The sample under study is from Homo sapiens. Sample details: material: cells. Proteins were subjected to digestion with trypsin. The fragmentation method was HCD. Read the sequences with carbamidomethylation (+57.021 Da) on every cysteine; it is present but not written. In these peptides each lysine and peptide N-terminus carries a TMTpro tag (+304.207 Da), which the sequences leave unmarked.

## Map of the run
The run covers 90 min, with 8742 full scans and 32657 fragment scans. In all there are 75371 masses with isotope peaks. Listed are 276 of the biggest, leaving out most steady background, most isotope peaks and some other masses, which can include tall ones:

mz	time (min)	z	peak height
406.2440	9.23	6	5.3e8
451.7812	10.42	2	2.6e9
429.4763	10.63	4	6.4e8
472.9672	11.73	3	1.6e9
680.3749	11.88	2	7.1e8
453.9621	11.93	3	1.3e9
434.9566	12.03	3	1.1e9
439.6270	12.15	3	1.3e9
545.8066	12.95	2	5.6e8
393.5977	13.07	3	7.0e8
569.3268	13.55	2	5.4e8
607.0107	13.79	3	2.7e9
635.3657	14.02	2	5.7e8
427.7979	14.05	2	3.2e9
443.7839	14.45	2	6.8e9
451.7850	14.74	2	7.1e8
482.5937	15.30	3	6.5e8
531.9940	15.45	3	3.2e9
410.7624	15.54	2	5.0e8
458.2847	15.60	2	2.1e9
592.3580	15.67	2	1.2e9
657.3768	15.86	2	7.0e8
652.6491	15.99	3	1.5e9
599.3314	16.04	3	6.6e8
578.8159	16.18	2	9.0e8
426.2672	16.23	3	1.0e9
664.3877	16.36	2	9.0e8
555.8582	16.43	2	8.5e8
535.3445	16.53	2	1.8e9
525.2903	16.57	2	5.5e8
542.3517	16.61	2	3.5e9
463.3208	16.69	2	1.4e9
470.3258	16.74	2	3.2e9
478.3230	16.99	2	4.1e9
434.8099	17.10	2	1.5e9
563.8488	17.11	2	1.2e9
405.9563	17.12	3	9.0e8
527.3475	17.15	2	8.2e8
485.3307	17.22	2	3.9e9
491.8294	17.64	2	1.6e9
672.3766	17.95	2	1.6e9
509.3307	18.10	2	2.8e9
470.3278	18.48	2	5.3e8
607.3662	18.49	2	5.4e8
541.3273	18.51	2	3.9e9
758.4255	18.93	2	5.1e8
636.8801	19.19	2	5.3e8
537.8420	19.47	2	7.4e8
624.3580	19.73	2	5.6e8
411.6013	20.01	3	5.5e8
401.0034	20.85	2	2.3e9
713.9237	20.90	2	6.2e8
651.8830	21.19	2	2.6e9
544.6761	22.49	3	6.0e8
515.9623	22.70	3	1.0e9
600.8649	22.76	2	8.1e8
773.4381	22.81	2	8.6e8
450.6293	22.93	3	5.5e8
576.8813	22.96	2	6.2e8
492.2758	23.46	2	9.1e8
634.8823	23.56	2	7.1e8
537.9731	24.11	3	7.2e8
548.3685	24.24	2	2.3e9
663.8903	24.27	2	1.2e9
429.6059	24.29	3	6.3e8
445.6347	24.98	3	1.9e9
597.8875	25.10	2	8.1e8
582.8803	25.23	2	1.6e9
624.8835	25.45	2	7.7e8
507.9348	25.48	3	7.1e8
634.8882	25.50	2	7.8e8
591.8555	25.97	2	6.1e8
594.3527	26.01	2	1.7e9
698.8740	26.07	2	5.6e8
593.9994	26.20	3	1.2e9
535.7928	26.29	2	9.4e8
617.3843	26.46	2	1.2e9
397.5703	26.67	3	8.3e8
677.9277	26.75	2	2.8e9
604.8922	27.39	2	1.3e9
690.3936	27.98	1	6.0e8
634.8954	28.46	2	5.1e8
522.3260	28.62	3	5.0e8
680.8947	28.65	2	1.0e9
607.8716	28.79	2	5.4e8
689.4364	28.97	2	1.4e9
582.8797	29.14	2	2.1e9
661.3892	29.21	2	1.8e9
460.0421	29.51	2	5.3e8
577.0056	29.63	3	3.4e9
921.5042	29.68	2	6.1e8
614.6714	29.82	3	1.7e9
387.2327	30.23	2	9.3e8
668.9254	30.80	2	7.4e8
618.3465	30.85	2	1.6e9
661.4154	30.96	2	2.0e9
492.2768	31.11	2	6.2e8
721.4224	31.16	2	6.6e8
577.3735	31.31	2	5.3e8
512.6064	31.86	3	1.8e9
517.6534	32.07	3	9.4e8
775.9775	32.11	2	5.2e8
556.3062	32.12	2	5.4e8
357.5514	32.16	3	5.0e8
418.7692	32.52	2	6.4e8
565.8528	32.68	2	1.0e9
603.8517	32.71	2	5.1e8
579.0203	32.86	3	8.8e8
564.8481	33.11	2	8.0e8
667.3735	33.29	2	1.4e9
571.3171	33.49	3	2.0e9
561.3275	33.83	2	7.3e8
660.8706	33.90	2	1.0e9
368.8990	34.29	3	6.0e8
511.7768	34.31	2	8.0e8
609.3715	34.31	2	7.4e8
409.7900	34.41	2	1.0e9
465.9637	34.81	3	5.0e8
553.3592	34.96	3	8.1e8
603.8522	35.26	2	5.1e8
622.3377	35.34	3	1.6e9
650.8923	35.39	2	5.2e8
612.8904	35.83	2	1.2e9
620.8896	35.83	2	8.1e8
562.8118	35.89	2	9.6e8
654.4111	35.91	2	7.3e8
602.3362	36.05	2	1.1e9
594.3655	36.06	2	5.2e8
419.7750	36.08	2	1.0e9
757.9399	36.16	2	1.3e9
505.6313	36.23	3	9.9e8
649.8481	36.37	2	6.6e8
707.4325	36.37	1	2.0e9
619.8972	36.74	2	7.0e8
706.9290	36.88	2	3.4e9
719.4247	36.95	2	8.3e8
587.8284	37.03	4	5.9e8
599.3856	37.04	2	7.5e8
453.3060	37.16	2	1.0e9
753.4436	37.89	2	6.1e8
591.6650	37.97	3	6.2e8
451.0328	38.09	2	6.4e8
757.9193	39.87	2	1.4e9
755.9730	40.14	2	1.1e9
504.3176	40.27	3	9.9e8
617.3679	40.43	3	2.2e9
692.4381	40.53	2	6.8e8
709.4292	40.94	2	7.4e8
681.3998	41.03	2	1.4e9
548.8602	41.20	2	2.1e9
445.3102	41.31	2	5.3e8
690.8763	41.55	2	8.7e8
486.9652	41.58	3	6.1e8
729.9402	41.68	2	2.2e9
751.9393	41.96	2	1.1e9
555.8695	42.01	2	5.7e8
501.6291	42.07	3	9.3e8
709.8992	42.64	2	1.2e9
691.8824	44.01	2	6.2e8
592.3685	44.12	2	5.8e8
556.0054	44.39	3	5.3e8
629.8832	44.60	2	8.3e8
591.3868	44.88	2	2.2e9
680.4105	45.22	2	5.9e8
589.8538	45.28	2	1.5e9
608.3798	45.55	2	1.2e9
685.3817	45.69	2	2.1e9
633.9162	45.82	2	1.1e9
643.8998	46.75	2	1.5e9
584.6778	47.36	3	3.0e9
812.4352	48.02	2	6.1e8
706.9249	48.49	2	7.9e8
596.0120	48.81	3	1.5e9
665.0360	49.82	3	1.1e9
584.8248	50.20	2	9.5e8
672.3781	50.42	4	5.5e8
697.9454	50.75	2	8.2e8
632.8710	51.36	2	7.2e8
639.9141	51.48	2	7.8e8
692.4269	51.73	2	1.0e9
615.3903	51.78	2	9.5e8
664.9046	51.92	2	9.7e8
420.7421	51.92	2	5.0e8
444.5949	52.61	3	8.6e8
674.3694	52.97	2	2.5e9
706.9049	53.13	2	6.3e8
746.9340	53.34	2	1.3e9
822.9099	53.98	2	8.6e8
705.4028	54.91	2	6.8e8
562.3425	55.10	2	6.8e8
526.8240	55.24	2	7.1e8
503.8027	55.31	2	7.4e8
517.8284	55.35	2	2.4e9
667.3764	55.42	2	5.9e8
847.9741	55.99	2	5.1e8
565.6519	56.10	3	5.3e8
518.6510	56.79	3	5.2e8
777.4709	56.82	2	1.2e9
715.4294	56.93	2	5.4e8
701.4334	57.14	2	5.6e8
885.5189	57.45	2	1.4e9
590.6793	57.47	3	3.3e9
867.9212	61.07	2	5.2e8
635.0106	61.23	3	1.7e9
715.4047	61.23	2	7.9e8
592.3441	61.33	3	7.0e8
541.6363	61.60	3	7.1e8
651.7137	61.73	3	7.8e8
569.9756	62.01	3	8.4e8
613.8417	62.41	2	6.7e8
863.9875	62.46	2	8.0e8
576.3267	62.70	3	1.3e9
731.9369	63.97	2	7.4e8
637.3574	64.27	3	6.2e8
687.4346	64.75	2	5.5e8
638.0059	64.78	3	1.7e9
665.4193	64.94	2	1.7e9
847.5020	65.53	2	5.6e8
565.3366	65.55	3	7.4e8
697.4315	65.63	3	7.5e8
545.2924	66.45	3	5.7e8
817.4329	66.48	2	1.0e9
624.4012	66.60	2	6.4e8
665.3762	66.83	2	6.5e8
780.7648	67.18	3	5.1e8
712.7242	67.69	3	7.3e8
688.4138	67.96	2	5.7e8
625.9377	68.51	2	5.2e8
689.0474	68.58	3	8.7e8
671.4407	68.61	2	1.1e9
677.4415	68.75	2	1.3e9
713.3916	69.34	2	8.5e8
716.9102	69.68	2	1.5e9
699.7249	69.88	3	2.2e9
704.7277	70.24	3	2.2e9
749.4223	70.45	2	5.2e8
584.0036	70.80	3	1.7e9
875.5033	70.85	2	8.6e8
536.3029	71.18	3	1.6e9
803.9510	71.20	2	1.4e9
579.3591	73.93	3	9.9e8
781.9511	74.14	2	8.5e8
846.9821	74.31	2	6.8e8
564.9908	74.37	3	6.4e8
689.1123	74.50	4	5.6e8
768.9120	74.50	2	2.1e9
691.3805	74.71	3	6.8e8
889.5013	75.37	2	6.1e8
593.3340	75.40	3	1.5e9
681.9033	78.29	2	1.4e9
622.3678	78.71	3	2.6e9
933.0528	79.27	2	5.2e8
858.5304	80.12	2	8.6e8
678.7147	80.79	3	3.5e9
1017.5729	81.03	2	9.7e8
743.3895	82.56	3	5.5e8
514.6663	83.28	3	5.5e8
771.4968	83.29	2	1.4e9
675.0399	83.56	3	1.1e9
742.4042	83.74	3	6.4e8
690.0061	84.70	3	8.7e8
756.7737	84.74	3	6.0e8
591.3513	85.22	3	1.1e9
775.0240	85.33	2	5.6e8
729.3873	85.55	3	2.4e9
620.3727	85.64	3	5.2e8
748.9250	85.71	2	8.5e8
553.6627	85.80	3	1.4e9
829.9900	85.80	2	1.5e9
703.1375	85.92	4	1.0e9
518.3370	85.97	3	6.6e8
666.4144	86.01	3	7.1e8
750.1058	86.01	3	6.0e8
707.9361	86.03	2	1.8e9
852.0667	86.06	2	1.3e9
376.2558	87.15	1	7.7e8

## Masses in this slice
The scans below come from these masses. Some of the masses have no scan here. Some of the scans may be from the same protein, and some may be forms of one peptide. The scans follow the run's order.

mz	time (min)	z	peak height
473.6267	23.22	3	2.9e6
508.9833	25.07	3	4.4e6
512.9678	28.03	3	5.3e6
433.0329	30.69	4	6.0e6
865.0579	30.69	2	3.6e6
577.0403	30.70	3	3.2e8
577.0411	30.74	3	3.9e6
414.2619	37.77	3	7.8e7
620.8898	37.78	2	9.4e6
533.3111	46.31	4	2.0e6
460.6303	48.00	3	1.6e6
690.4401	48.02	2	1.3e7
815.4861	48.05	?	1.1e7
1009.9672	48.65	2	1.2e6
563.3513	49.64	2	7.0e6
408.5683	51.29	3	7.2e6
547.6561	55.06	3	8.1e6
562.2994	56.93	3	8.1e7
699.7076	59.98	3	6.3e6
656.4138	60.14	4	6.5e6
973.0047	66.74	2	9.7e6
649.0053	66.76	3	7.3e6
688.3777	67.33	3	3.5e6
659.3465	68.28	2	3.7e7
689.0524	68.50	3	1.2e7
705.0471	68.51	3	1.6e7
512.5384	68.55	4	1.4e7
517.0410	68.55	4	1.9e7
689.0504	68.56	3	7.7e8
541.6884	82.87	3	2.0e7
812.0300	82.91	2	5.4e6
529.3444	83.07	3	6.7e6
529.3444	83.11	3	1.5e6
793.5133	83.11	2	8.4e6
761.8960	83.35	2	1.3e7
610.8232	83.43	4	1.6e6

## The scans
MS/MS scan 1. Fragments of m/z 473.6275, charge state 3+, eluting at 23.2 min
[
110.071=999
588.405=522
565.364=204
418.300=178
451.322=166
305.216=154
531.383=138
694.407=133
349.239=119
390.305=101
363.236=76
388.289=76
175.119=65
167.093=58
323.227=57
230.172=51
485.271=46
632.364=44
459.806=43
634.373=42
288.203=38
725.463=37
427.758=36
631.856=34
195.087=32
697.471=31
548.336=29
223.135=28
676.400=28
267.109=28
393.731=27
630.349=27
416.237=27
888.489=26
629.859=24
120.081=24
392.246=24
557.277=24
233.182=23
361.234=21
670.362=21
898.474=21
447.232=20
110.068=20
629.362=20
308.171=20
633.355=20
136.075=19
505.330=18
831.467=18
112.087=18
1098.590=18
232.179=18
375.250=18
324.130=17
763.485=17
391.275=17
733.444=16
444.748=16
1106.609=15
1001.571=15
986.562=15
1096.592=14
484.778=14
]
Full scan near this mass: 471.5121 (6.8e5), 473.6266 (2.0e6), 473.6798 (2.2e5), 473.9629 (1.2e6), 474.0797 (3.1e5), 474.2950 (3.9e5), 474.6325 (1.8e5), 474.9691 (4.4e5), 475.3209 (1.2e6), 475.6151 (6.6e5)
Assignment: ILGHENK [99%]
What each peak is:
110.07  imm. H
167.09  internal GH-CO
195.09  internal GH
267.11  internal HE
305.22  whole tag
308.17  internal LGH
324.13  internal GHE
363.24  b4^2
390.31  a1
416.24  y4^2
418.30  b1
427.76  b5^2
444.75  y5^2
451.32  y1
484.78  b6^2
531.38  b2
548.34  y2-NH3
565.36  y2
588.41  b3
676.40  y3-H2O
694.41  y3
697.47  a4
725.46  b4
831.47  y4
888.49  y5
1001.57  y6

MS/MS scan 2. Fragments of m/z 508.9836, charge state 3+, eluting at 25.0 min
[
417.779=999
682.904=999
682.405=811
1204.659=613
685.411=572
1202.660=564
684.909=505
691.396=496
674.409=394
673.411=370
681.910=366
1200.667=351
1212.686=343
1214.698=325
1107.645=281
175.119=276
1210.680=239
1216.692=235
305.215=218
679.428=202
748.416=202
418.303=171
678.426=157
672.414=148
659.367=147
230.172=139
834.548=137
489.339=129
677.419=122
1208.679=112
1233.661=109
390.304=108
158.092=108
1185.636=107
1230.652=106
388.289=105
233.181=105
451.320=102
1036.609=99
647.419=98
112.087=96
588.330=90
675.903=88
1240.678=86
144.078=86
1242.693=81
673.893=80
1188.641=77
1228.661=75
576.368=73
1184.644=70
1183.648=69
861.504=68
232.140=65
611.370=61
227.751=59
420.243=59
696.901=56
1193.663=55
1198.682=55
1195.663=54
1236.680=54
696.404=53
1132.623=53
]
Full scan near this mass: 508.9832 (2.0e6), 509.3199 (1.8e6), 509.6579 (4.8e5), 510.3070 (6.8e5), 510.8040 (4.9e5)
Assignment: IASDGLKGR [99%]
What each peak is:
112.09  imm. R-NH3
158.09  y1-NH3
175.12  y1
232.14  y2
305.22  whole tag
390.30  a1
417.78  y5^2
418.30  b1
489.34  b2
576.37  b3
647.42  y3-NH3
691.40  b4
748.42  b5
834.55  y5
861.50  b6
1036.61  y7
1107.65  y8

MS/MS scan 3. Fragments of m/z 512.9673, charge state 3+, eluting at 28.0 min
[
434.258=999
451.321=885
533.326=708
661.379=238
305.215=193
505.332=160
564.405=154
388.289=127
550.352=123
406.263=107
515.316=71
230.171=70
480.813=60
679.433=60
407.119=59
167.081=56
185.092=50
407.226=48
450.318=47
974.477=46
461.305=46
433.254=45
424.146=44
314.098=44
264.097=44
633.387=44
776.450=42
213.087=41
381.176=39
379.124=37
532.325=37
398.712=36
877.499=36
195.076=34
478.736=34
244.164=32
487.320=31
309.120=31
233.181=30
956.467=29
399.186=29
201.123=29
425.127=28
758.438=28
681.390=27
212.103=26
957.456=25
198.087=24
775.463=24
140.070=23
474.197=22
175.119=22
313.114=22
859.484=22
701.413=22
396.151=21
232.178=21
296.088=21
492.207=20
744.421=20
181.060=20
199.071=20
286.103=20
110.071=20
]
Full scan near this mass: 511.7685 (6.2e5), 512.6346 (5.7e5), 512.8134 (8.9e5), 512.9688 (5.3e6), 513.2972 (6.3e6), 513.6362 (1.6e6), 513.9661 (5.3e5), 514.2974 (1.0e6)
Assignment: EVQT(-18.01)NDLK [80%]; alternatively EVQTND(-18.01)LK [5%]
What each peak is (first sequence):
198.09  internal T(-18.01)N
212.10  internal QT(-18.01)
305.22  whole tag
313.11  internal T(-18.01)ND
406.26  a1
434.26  b1
451.32  y1
505.33  a2
515.32  b2-H2O
533.33  b2
564.41  y2
633.39  a3
661.38  b3
679.43  y3
744.42  b4
775.46  y4-H2O
776.45  y4-NH3
859.48  y5-NH3
956.47  b6-NH3

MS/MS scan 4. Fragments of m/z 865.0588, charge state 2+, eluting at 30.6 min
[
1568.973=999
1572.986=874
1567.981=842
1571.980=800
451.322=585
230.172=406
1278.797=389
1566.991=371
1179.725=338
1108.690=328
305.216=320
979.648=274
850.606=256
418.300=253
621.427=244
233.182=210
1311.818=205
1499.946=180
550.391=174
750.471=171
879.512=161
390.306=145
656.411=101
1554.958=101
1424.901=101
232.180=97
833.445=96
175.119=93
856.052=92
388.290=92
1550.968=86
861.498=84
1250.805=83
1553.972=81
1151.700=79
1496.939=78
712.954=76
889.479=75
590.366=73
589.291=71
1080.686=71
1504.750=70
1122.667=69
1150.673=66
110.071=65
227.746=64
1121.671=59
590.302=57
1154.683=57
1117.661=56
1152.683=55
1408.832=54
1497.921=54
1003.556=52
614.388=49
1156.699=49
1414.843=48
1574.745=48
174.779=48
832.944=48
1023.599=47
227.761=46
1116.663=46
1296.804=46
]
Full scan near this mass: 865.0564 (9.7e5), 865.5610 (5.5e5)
Assignment: IKEEAVK [99%]
What each peak is:
305.22  whole tag
390.31  a1
418.30  b1
451.32  y1
550.39  y2
590.37  b5^2
621.43  y3
656.41  y6^2
750.47  y4
850.61  b2
856.05  precursor-H2O^2
861.50  y5-H2O
879.51  y5
979.65  b3
1108.69  b4
1179.73  b5
1250.81  a6
1278.80  b6
1311.82  y6

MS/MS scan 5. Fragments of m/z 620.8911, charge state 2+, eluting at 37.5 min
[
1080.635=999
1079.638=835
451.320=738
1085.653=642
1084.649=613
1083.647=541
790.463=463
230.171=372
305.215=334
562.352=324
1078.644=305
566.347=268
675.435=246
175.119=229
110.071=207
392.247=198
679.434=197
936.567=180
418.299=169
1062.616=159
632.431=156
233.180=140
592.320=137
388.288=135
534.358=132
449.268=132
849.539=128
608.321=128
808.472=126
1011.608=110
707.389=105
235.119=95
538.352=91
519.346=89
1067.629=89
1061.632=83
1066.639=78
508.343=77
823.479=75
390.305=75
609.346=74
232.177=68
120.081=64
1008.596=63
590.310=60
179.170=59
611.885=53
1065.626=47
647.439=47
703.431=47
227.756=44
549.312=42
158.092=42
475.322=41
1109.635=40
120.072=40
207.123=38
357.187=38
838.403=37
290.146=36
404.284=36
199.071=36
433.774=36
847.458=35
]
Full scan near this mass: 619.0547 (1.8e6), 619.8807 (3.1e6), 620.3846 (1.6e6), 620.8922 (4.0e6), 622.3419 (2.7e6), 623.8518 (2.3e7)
Assignment: LTLPHSIR [90%]
What each peak is:
110.07  imm. H
158.09  y1-NH3
175.12  y1
305.22  whole tag
390.31  a1
418.30  b1
433.77  b5^2
519.35  b2
592.32  y5-NH3
609.35  y5
611.89  precursor-H2O^2
632.43  b3
823.48  y7

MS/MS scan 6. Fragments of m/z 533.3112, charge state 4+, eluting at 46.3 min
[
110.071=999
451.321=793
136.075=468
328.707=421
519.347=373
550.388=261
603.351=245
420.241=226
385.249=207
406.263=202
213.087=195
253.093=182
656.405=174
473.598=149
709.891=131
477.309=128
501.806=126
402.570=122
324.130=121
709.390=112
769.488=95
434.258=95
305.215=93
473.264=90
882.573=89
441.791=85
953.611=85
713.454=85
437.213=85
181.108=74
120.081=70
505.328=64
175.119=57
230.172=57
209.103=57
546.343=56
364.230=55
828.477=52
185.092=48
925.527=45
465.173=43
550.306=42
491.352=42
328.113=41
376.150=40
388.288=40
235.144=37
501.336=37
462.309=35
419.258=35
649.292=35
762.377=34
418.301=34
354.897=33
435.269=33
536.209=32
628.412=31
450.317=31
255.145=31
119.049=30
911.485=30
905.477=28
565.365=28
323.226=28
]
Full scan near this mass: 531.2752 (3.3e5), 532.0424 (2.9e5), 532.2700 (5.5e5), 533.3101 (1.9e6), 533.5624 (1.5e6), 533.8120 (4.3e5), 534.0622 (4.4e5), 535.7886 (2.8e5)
Assignment: TIHLLAHDPDYVK [99%]
What each peak is:
110.07  imm. H
136.08  imm. Y
181.11  internal AH-CO
185.09  internal DP-CO
209.10  internal AH
213.09  internal DP
253.09  internal HD
305.22  whole tag
324.13  internal AHD
328.11  internal DPD
328.71  b3^2
364.23  b7^3
376.15  internal PDY
385.25  b4^2
402.57  b8^3
406.26  b1
435.27  internal HLLA
437.21  internal LAHD
441.79  b5^2
451.32  y1
465.17  internal HDPD
473.26  b10^3
473.60  b10^3+i
477.31  b6^2
491.35  a2
501.34  b2-H2O
519.35  b2
550.39  y2
603.35  b8^2
628.41  a3
656.41  b3
709.39  b10^2
709.89  b10^2+i
713.45  y3
769.49  b4
828.48  y4
882.57  b5
925.53  y5
953.61  b6

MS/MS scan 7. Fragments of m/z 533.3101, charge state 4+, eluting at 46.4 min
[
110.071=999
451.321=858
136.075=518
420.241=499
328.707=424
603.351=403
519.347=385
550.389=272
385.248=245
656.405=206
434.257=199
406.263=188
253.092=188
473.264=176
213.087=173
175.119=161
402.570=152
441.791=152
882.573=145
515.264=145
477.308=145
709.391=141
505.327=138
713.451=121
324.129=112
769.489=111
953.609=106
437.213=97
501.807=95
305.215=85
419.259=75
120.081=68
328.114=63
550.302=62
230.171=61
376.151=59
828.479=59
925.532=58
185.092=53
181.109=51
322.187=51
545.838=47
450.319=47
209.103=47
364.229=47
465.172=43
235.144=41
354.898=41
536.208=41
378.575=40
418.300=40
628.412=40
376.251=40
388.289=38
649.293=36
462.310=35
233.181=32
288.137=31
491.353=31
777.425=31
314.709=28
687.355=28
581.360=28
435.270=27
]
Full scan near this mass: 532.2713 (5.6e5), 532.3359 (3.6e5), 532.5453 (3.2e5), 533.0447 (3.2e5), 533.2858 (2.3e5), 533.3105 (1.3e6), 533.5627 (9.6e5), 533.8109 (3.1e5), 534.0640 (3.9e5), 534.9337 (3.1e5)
The same precursor as scan 6 and at about the same time. The peaks in common include scan 6's b8^3, b10^2, b10^3, y1, y2, y3, y4 and y5.
Assignment: TIHLLAHDPDYVK [99%]
What each peak is:
110.07  imm. H
136.08  imm. Y
181.11  internal AH-CO
185.09  internal DP-CO
209.10  internal AH
213.09  internal DP
253.09  internal HD
305.22  whole tag
322.19  internal LAH
324.13  internal AHD
328.11  internal DPD
328.71  b3^2
364.23  b7^3
376.15  internal PDY
385.25  b4^2
402.57  b8^3
406.26  b1
435.27  internal HLLA
437.21  internal LAHD
441.79  b5^2
451.32  y1
465.17  internal HDPD
473.26  b10^3
477.31  b6^2
491.35  a2
519.35  b2
545.84  b7^2
550.39  y2
603.35  b8^2
628.41  a3
656.41  b3
709.39  b10^2
713.45  y3
769.49  b4
828.48  y4
882.57  b5
925.53  y5
953.61  b6

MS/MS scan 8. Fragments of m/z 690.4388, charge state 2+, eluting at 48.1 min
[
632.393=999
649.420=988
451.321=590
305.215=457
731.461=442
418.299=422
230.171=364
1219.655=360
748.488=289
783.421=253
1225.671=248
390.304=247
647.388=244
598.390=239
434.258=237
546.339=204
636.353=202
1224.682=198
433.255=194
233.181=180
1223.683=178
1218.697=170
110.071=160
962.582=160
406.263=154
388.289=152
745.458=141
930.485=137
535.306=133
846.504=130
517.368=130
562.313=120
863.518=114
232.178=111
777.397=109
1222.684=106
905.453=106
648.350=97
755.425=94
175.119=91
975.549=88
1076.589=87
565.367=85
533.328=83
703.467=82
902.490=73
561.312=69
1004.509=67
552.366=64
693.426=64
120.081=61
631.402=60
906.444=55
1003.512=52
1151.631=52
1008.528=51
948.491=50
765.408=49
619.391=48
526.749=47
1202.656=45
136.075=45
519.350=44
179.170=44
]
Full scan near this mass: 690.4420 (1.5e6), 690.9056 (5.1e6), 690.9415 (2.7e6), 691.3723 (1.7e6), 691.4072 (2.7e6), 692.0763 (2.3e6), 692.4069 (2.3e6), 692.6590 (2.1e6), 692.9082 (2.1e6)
Assignment: IVDVPTK [99%]
What each peak is:
305.22  whole tag
390.30  a1
418.30  b1
451.32  y1
517.37  b2
552.37  y2
631.40  y3-H2O
632.39  b3
649.42  y3
703.47  a4
731.46  b4
748.49  y4
863.52  y5
962.58  y6

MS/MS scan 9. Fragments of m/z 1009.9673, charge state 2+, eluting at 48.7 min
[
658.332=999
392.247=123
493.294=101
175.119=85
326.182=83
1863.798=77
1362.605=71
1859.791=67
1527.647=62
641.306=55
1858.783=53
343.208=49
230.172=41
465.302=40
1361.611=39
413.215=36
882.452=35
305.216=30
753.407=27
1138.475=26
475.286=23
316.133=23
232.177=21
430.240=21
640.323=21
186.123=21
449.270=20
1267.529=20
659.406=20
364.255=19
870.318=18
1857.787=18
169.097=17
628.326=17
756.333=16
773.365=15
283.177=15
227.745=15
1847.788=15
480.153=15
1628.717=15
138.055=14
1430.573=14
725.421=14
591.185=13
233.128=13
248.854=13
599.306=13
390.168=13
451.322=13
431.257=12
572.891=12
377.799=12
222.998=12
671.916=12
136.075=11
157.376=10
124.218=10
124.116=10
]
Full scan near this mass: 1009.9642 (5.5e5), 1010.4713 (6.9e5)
Assignment: STPYECGFDPMSPAR [99%]
What each peak is:
136.08  imm. Y
169.10  internal PA
175.12  y1
305.22  whole tag
316.13  internal PMS
326.18  y3-NH3
343.21  y3
364.26  a1
390.17  internal PYE
392.25  b1
413.22  y4-NH3
430.24  y4
465.30  a2
475.29  b2-H2O
480.15  internal CGFD
493.29  b2
640.32  y6-H2O
641.31  y6-NH3
658.33  y6
753.41  b4
756.33  y7-NH3
773.37  y7
882.45  b5
1361.61  b9

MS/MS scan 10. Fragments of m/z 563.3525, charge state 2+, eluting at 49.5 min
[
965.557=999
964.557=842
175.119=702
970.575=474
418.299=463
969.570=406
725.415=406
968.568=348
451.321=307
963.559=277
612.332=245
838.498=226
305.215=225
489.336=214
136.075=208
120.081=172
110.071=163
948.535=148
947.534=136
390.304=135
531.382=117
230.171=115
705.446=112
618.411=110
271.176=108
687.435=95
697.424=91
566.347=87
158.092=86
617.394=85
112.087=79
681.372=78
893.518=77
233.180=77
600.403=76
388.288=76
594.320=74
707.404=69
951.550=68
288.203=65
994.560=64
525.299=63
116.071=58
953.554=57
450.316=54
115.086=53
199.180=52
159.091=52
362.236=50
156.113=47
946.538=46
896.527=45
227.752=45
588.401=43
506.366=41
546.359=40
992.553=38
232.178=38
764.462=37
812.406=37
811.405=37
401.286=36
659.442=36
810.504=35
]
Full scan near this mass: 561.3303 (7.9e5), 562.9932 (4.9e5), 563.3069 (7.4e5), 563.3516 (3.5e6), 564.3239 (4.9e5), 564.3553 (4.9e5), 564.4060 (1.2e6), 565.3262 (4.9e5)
Assignment: GYSLLIR [99%]
What each peak is:
112.09  imm. R-NH3
136.08  imm. Y
158.09  y1-NH3
175.12  y1
271.18  y2-NH3
288.20  y2
305.22  whole tag
362.24  b1
401.29  y3
525.30  b2
594.32  b3-H2O
612.33  b3
697.42  a4
707.40  b4-H2O
725.42  b4
764.46  y6
810.50  a5
838.50  b5

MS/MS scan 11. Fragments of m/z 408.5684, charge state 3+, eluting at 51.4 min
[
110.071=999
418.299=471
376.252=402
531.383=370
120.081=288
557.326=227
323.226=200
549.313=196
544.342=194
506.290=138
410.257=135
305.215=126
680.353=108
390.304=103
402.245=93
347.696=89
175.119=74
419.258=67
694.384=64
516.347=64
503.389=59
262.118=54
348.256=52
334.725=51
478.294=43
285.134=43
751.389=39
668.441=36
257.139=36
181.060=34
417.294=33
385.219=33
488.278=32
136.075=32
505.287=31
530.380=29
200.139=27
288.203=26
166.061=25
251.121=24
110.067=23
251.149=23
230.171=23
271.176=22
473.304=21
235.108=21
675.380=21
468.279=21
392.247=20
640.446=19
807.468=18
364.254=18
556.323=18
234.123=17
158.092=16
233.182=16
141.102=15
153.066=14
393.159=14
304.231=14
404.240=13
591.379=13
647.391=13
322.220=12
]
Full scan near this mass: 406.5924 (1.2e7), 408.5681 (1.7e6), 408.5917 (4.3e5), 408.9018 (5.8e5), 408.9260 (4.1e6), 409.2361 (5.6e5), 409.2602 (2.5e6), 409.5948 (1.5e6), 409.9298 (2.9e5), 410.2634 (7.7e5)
Assignment: APAMFNIR [99%]
What each peak is:
120.08  imm. F
158.09  y1-NH3
175.12  y1
271.18  y2-NH3
288.20  y2
305.22  whole tag
348.26  a1
376.25  b1
385.22  y3-NH3
393.16  internal MFN
402.25  y3
473.30  b2
516.35  a3
544.34  b3
549.31  y4
675.38  b4
680.35  y5
751.39  y6

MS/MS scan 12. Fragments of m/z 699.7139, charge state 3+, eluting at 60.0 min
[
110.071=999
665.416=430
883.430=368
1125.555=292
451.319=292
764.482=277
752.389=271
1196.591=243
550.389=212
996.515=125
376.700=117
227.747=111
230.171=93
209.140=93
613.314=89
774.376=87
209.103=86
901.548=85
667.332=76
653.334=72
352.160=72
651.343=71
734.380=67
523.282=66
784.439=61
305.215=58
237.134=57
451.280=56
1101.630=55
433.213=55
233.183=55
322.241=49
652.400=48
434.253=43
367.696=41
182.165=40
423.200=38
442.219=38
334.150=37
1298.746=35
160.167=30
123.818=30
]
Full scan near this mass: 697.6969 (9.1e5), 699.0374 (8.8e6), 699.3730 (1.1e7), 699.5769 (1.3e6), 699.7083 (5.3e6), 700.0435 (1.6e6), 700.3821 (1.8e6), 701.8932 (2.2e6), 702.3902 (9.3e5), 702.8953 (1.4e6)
Assignment: W(+31.99)QTMIEAHVDVK [90%]
What each peak is:
110.07  imm. H
209.10  internal AH
209.14  internal HV-CO
237.13  internal HV
305.22  whole tag
352.16  internal HVD
423.20  internal AHVD
451.28  y5^2
451.32  y1
523.28  b1
550.39  y2
651.34  b2
665.42  y3
667.33  b8^2
734.38  b3-H2O
752.39  b3
764.48  y4
774.38  b10^2
883.43  b4
901.55  y5
996.52  b5
1101.63  y7
1125.56  b6
1196.59  b7

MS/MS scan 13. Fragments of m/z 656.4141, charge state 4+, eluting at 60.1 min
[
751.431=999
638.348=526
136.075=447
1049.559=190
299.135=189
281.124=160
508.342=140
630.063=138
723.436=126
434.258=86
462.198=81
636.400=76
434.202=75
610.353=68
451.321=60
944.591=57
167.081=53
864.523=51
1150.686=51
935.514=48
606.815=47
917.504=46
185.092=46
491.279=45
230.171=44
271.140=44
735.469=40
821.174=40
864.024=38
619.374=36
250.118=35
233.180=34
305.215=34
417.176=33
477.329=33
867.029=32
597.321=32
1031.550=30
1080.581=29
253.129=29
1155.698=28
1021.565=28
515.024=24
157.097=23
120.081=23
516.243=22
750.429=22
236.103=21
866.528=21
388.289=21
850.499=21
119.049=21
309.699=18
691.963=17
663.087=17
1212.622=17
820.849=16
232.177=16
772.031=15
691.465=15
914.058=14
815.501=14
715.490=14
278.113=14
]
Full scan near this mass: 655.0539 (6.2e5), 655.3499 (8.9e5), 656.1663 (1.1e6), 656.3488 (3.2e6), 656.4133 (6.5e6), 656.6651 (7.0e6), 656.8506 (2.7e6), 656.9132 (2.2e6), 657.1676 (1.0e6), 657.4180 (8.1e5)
Assignment: KFKLITEDVQGK [99%]
What each peak is:
120.08  imm. F
305.22  whole tag
451.32  y1
477.33  b4^3
508.34  y2
515.02  b5^3
619.37  y3-NH3
630.06  b8^3
636.40  y3
663.09  b9^3
715.49  b4^2
735.47  y4
772.03  b5^2
850.50  y5
944.59  b8^2
1080.58  y7

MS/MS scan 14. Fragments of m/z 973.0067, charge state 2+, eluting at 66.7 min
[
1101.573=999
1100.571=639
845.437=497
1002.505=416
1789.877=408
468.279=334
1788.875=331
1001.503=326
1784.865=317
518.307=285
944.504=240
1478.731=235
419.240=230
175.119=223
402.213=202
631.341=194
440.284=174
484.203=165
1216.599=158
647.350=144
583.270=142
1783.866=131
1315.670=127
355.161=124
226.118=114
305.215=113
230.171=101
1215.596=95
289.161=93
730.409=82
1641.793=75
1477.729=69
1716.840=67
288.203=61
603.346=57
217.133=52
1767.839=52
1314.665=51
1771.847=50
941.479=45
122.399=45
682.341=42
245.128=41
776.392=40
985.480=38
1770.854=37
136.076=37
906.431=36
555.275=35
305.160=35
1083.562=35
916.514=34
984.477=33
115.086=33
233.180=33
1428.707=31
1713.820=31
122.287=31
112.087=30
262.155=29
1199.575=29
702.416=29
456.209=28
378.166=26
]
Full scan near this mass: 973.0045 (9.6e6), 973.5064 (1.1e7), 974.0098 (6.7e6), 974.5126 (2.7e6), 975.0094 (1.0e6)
Assignment: YYVDVPQEEVPFR [99%]
What each peak is:
112.09  imm. R-NH3
136.08  imm. Y
175.12  y1
217.13  internal PF-CO
226.12  internal PQ
245.13  internal PF
305.16  y2-NH3
305.22  whole tag
355.16  internal PQE
378.17  internal YVD
402.21  y3-NH3
419.24  y3
440.28  a1
468.28  b1
484.20  internal PQEE
518.31  y4
583.27  internal PQEEV
603.35  a2
631.34  b2
647.35  y5
702.42  a3
730.41  b3
776.39  y6
845.44  b4
916.51  a5
944.50  b5
984.48  y8-NH3
985.48  y8-NH3+i
1001.50  y8
1100.57  y9
1215.60  y10
1314.67  y11
1477.73  y12

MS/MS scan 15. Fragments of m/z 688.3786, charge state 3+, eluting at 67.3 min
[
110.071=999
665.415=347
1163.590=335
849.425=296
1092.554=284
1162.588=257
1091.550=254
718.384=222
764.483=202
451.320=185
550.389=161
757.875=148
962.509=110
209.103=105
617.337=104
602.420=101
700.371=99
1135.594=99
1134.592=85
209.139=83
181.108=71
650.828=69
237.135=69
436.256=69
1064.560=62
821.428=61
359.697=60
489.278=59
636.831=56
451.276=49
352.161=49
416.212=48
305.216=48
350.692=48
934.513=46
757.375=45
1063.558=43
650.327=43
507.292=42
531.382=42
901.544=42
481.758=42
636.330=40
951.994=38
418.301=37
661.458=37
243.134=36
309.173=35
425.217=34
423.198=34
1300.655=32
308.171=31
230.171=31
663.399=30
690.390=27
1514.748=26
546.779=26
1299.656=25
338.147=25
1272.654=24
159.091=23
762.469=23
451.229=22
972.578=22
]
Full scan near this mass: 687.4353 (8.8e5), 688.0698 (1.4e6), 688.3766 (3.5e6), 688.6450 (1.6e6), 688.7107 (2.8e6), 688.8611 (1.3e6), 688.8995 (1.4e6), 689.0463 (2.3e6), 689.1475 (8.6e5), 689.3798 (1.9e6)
Relative to scan 12, the neutral mass is about 34.01 Da lighter. Recurring here: scan 12's y1, y2, y3, y4, y5 and y5^2. Shifted by that mass: scan 12's b3 to 718.38, b4 to 849.43, b5 to 962.51, b6 to 1091.55, b7 to 1162.59.
Assignment: W(+15.99)QT(-18.01)MIEAHVDVK [90%]
What each peak is:
110.07  imm. H
159.09  imm. W
181.11  internal AH-CO
209.10  internal AH
209.14  internal HV-CO
237.14  internal HV
243.13  internal IE
305.22  whole tag
308.17  internal AHV
338.15  internal EAH
352.16  internal HVD
423.20  internal AHVD
451.23  internal IEAH
451.28  y5^2
451.32  y1
507.29  b1
550.39  y2
617.34  b2-H2O
650.33  b8^2
665.42  y3
690.39  a3
700.37  b3-H2O
718.38  b3
757.38  b10^2
764.48  y4
821.43  a4
849.43  b4
901.54  y5
934.51  a5
962.51  b5
972.58  y6
1063.56  a6
1091.55  b6
1092.55  b6+i
1134.59  a7
1135.59  a7+i
1162.59  b7
1163.59  b7+i
1299.66  b8
1300.66  b8+i

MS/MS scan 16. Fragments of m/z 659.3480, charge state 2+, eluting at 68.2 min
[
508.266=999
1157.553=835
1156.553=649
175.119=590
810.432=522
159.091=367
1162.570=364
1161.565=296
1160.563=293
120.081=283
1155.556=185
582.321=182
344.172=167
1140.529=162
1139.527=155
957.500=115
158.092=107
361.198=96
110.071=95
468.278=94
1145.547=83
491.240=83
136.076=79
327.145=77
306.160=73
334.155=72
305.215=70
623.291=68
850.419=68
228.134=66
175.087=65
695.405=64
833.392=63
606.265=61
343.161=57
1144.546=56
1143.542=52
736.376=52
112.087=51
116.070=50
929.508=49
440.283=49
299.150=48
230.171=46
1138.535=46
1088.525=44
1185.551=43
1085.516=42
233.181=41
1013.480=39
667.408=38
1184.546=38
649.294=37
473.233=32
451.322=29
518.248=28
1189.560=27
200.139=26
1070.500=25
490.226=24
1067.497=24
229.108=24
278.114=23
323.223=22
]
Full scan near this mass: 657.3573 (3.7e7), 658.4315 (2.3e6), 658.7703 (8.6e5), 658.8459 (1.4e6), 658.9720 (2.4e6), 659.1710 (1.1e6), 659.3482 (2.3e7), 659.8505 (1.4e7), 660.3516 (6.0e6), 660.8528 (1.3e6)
Assignment: YNLDFWR [99%]
What each peak is:
112.09  imm. R-NH3
120.08  imm. F
136.08  imm. Y
158.09  y1-NH3
159.09  imm. W
175.12  y1
200.14  internal NL-CO
228.13  internal NL
305.22  whole tag
306.16  internal FW-CO
334.16  internal FW
343.16  internal NLD
344.17  y2-NH3
361.20  y2
440.28  a1
468.28  b1
490.23  internal NLDF
491.24  y3-NH3
508.27  y3
582.32  b2
606.27  y4-NH3
623.29  y4
667.41  a3
695.41  b3
736.38  y5
810.43  b4
833.39  y6-NH3
850.42  y6
929.51  a5
957.50  b5

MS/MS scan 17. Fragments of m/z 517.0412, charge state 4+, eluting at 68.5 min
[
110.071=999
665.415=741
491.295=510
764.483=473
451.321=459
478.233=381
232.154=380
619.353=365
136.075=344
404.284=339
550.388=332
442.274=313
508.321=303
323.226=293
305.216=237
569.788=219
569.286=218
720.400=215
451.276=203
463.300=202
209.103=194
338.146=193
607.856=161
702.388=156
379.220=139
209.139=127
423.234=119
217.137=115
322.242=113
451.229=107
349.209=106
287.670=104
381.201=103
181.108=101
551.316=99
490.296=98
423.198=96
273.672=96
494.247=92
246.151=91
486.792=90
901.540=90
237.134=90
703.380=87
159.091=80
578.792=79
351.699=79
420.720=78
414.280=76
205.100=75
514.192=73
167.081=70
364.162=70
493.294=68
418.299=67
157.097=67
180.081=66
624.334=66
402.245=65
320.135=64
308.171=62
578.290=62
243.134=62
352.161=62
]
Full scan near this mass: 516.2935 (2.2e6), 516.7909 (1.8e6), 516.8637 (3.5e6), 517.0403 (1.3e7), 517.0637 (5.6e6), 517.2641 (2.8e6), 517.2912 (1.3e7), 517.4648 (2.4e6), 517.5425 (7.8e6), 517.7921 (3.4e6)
Compared with scan 12, this peptide measures about 31.98 Da lighter. Recurring here: scan 12's y1, y2, y3, y4, y5 and y5^2. Shifted by that mass: that scan's b1 to 491.30, b2 to 619.35, b3 to 720.40.
Assignment: WQTMIEAHVDVK [99%]
What each peak is:
110.07  imm. H
159.09  imm. W
181.11  internal AH-CO
209.10  internal AH
209.14  internal HV-CO
237.13  internal HV
243.13  internal IE
305.22  whole tag
308.17  internal AHV
320.14  internal EAH-H2O
338.15  internal EAH
352.16  internal HVD
423.20  internal AHVD
442.27  y5-H2O^2
451.23  internal IEAH
451.28  y5^2
451.32  y1
463.30  a1
486.79  y6^2
491.30  b1
550.39  y2
551.32  y7^2
607.86  y8^2
619.35  b2
665.42  y3
702.39  b3-H2O
703.38  b3-NH3
720.40  b3
764.48  y4
901.54  y5

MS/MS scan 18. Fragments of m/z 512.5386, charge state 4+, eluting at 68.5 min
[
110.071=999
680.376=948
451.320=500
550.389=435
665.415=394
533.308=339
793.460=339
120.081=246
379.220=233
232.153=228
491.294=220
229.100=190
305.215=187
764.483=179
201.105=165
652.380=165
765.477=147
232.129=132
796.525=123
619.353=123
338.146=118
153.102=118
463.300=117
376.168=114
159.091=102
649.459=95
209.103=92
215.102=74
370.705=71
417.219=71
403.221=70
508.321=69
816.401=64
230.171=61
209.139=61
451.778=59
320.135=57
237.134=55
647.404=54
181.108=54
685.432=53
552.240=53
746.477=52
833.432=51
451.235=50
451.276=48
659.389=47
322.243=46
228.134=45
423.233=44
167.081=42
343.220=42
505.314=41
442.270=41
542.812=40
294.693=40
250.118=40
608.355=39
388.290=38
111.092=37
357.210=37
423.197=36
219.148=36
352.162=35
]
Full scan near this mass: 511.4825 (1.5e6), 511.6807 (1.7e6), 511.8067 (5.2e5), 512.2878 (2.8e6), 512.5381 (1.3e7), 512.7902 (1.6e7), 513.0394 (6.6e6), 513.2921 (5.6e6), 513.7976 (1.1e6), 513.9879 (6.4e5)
Relative to scan 15, this peptide measures about 15.99 Da lighter. Shared peaks include scan 15's y1, y2, y3, y4 and y5^2. Moved by the same mass: scan 15's b1 to 491.29, b4 to 833.43.
Assignment: WQT(-18.01)MIEAHVDVK [85%]
What each peak is:
110.07  imm. H
159.09  imm. W
305.22  whole tag
320.14  internal EAH-H2O
338.15  internal EAH
352.16  internal HVD
423.20  internal AHVD
442.27  y5-H2O^2
451.28  y5^2
451.32  y1
463.30  a1
491.29  b1
550.39  y2
619.35  b2
647.40  y3-H2O
665.42  y3
746.48  y4-H2O
764.48  y4
816.40  b4-NH3
833.43  b4

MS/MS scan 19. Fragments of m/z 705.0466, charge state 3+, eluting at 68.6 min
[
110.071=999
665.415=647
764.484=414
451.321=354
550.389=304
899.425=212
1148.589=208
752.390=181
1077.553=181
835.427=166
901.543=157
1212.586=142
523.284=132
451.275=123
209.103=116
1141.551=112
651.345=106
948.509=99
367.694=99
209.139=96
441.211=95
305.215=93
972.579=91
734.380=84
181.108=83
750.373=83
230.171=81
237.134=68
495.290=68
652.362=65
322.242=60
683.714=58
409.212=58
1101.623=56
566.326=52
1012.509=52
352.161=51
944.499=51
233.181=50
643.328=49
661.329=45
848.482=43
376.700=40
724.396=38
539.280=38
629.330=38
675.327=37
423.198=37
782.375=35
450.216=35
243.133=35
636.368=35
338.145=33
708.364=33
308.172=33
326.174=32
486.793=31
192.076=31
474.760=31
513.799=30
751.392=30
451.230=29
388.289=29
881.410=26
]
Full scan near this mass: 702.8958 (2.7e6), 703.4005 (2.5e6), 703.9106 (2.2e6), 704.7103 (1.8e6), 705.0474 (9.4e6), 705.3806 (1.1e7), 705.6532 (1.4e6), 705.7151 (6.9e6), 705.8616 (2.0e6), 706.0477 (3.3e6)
Relative to scan 12, the neutral mass is about 16.00 Da heavier. Recurring here: that scan's b3, y1, y2, y3, y4, y5, y5^2 and y7. Moved by the same mass, divided by the ion's charge: that scan's b4 to 899.43, b5 to 1012.51, b6 to 1141.55, b7 to 1212.59, b8^2 to 675.33.
Assignment: W(+31.99)QTM(+15.99)IEAHVDVK [90%]
What each peak is:
110.07  imm. H
181.11  internal AH-CO
209.10  internal AH
209.14  internal HV-CO
237.13  internal HV
243.13  internal IE
305.22  whole tag
308.17  internal AHV
338.15  internal EAH
352.16  internal HVD
423.20  internal AHVD
451.23  internal IEAH
451.28  y5^2
451.32  y1
486.79  y6^2
495.29  a1
523.28  b1
550.39  y2
651.35  b2
665.42  y3
675.33  b8^2
683.71  precursor-CH4SO^3
724.40  a3
734.38  b3-H2O
752.39  b3
764.48  y4
782.38  b10^2
835.43  b4-CH4SO
881.41  b4-H2O
899.43  b4
901.54  y5
948.51  b5-CH4SO
972.58  y6
1012.51  b5
1077.55  b6-CH4SO
1101.62  y7
1141.55  b6
1148.59  b7-CH4SO
1212.59  b7

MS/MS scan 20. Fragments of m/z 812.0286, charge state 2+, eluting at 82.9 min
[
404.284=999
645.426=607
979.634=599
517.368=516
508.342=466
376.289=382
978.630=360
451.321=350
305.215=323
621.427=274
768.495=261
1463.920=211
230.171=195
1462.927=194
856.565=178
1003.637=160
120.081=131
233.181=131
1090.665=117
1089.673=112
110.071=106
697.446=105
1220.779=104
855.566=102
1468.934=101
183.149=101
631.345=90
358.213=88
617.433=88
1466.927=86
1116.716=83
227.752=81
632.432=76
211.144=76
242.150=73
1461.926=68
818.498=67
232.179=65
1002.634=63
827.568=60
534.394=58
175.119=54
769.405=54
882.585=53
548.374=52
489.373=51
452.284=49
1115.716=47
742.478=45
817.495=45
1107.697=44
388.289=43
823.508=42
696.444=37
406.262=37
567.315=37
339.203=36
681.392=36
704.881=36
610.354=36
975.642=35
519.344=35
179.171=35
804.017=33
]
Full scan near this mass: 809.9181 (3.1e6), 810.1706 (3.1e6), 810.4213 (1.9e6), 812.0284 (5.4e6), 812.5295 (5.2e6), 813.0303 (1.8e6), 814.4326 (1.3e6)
Assignment: VIQPIFLGK [99%]
What each peak is:
120.08  imm. F
183.15  internal PI-CO
211.14  internal PI
242.15  internal IQ
305.22  whole tag
339.20  internal IQP
358.21  internal PIF
376.29  a1
404.28  b1
451.32  y1
452.28  internal IQPI
489.37  a2
508.34  y2
517.37  b2
617.43  a3
621.43  y3
645.43  b3
742.48  b4
768.50  y4
827.57  a5
855.57  b5
978.63  y6
1002.63  b6
1089.67  y7-NH3
1115.72  b7

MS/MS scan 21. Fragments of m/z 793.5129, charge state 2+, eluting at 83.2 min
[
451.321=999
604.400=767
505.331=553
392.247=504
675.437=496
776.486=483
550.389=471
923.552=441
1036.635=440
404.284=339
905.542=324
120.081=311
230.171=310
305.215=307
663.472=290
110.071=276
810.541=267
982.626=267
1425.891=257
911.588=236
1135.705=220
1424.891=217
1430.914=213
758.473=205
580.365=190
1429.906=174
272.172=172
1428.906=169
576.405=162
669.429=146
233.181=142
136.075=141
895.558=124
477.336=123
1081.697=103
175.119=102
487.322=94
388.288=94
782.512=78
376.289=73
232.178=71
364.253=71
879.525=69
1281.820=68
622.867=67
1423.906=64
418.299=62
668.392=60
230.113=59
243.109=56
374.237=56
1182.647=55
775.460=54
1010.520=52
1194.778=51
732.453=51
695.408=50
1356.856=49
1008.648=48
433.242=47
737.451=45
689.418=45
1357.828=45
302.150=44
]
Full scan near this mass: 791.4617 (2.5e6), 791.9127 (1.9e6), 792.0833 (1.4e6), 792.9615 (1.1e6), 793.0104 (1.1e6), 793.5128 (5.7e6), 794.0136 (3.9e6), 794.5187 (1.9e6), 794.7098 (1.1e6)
Assignment: SLVATFIVK [99%]
What each peak is:
120.08  imm. F
305.22  whole tag
364.25  a1
392.25  b1
433.24  internal ATFI
451.32  y1
477.34  a2
487.32  b2-H2O
505.33  b2
550.39  y2
576.41  a3
604.40  b3
663.47  y3
675.44  b4
758.47  b5-H2O
776.49  b5
810.54  y4
895.56  a6
905.54  b6-H2O
911.59  y5
923.55  b6
982.63  y6
1008.65  a7
1036.64  b7
1081.70  y7
1135.71  b8
1194.78  y8

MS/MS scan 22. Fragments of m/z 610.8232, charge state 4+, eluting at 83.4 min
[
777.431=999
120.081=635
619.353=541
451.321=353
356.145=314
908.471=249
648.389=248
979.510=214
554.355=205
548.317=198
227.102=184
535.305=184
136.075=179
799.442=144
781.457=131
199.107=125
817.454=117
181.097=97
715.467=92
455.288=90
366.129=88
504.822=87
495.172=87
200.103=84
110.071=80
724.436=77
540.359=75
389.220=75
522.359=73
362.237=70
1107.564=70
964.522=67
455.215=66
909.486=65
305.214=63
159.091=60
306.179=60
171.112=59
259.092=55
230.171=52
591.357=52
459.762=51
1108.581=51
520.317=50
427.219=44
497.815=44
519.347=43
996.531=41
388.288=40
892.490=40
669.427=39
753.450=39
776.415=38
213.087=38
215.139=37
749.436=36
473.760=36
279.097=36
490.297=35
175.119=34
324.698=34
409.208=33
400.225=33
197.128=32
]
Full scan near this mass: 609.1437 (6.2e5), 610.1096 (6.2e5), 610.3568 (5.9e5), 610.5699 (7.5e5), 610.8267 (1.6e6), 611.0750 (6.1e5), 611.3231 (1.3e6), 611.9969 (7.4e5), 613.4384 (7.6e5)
Assignment: GWAPTFLGYSM(+15.99)QGLCK [99%]
What each peak is:
120.08  imm. F
136.08  imm. Y
159.09  imm. W
305.21  whole tag
306.18  y2^2
362.24  b1
451.32  y1
520.32  a2
548.32  b2
591.36  a3
619.35  b3
724.44  y3
781.46  y4
799.44  b5-H2O
817.45  b5
892.49  y5-NH3
964.52  b6

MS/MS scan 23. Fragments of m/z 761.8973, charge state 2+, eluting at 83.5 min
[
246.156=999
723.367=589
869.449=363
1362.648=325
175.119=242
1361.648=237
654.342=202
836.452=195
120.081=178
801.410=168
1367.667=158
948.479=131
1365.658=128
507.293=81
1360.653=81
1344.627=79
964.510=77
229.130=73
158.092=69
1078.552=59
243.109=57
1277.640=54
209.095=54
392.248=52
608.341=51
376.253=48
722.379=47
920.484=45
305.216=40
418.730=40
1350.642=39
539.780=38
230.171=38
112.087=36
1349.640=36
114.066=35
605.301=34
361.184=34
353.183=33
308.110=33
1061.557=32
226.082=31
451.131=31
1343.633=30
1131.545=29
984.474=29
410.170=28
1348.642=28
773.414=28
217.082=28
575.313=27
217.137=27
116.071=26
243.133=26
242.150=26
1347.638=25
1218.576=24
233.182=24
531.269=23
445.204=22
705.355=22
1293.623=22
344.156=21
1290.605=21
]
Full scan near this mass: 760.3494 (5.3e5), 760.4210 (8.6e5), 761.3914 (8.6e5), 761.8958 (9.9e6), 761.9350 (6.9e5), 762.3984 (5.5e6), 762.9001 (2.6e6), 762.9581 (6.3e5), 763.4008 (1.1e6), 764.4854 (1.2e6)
Assignment: SFDFFLTDAR [99%]
What each peak is:
112.09  imm. R-NH3
120.08  imm. F
158.09  y1-NH3
175.12  y1
217.08  internal TD
229.13  y2-NH3
246.16  y2
305.22  whole tag
344.16  y3-NH3
353.18  y6-NH3^2
361.18  y3
392.25  b1
410.17  internal FDF
445.20  y4-NH3
575.31  y5
654.34  b3
705.36  y6-NH3
722.38  y6
773.41  a4
801.41  b4
869.45  y7
920.48  a5
948.48  b5
984.47  y8
1061.56  b6
1131.55  y9
1277.64  b8

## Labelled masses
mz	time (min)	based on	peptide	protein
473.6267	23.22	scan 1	ILGHENK	IVD
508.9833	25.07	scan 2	IASDGLKGR	RPS3A
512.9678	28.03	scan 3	EVQT(-18.01)NDLK (site uncertain)	RPS3A
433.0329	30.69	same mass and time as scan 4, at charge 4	IKEEAVK	RSL1D1
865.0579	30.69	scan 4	IKEEAVK	RSL1D1
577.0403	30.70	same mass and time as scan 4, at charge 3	IKEEAVK	RSL1D1
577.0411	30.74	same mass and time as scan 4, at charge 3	IKEEAVK	RSL1D1
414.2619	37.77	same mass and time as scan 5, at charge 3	LTLPHSIR	RSL1D1
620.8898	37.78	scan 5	LTLPHSIR	RSL1D1
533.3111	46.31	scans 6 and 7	TIHLLAHDPDYVK	PDS5B
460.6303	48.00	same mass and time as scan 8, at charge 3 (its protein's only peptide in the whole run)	IVDVPTK	PXYLP1 (rests on one peptide)
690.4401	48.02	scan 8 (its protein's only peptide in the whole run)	IVDVPTK	PXYLP1 (rests on one peptide)
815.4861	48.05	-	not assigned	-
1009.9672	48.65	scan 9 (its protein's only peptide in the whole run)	STPYECGFDPMSPAR	MT-ND3 (rests on one peptide)
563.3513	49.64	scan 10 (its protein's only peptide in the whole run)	GYSLLIR	PRORP (rests on one peptide)
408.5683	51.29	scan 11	APAMFNIR	RPS3A
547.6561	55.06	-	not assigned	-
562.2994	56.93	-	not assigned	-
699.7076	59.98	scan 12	W(+31.99)QTMIEAHVDVK	RPS3A
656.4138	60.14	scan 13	KFKLITEDVQGK	RPS3A
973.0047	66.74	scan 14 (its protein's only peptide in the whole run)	YYVDVPQEEVPFR	TBCEL (rests on one peptide)
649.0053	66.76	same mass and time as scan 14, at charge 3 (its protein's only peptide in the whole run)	YYVDVPQEEVPFR	TBCEL (rests on one peptide)
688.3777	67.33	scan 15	W(+15.99)QT(-18.01)MIEAHVDVK	RPS3A
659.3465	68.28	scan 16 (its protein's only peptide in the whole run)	YNLDFWR	GFUS (rests on one peptide)
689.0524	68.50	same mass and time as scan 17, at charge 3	WQTMIEAHVDVK	RPS3A
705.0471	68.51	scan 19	W(+31.99)QTM(+15.99)IEAHVDVK	RPS3A
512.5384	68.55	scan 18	WQT(-18.01)MIEAHVDVK	RPS3A
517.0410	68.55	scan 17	WQTMIEAHVDVK	RPS3A
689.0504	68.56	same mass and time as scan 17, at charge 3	WQTMIEAHVDVK	RPS3A
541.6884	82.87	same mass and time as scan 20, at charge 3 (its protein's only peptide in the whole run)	VIQPIFLGK	ABCC4 (rests on one peptide)
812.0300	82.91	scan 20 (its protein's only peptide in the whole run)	VIQPIFLGK	ABCC4 (rests on one peptide)
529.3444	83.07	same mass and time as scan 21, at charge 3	SLVATFIVK	PDS5B
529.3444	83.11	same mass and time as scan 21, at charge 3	SLVATFIVK	PDS5B
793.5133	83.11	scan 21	SLVATFIVK	PDS5B
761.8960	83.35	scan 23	SFDFFLTDAR	RSL1D1
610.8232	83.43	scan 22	GWAPTFLGYSM(+15.99)QGLCK	SLC25A3

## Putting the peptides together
- Scans 2, 3, 11, 12, 13, 15, 17, 18 and 19: 5 peptides of Small ribosomal subunit protein eS1 (RPS3A, P61247). These scans cover residues 35-42, 57-65, 83-94, 117-128 and 175-182 of its 264 residues.
- Scans 4, 5 and 23: 3 peptides of Ribosomal L1 domain-containing protein 1 (RSL1D1, O76021). These scans cover residues 82-89, 151-160 and 434-440 of its 490 residues.
- Scans 6, 7 and 21: 2 peptides of Sister chromatid cohesion protein PDS5 homolog B (PDS5B, Q9NTI5). These scans cover residues 787-795 and 995-1007 of its 1447 residues.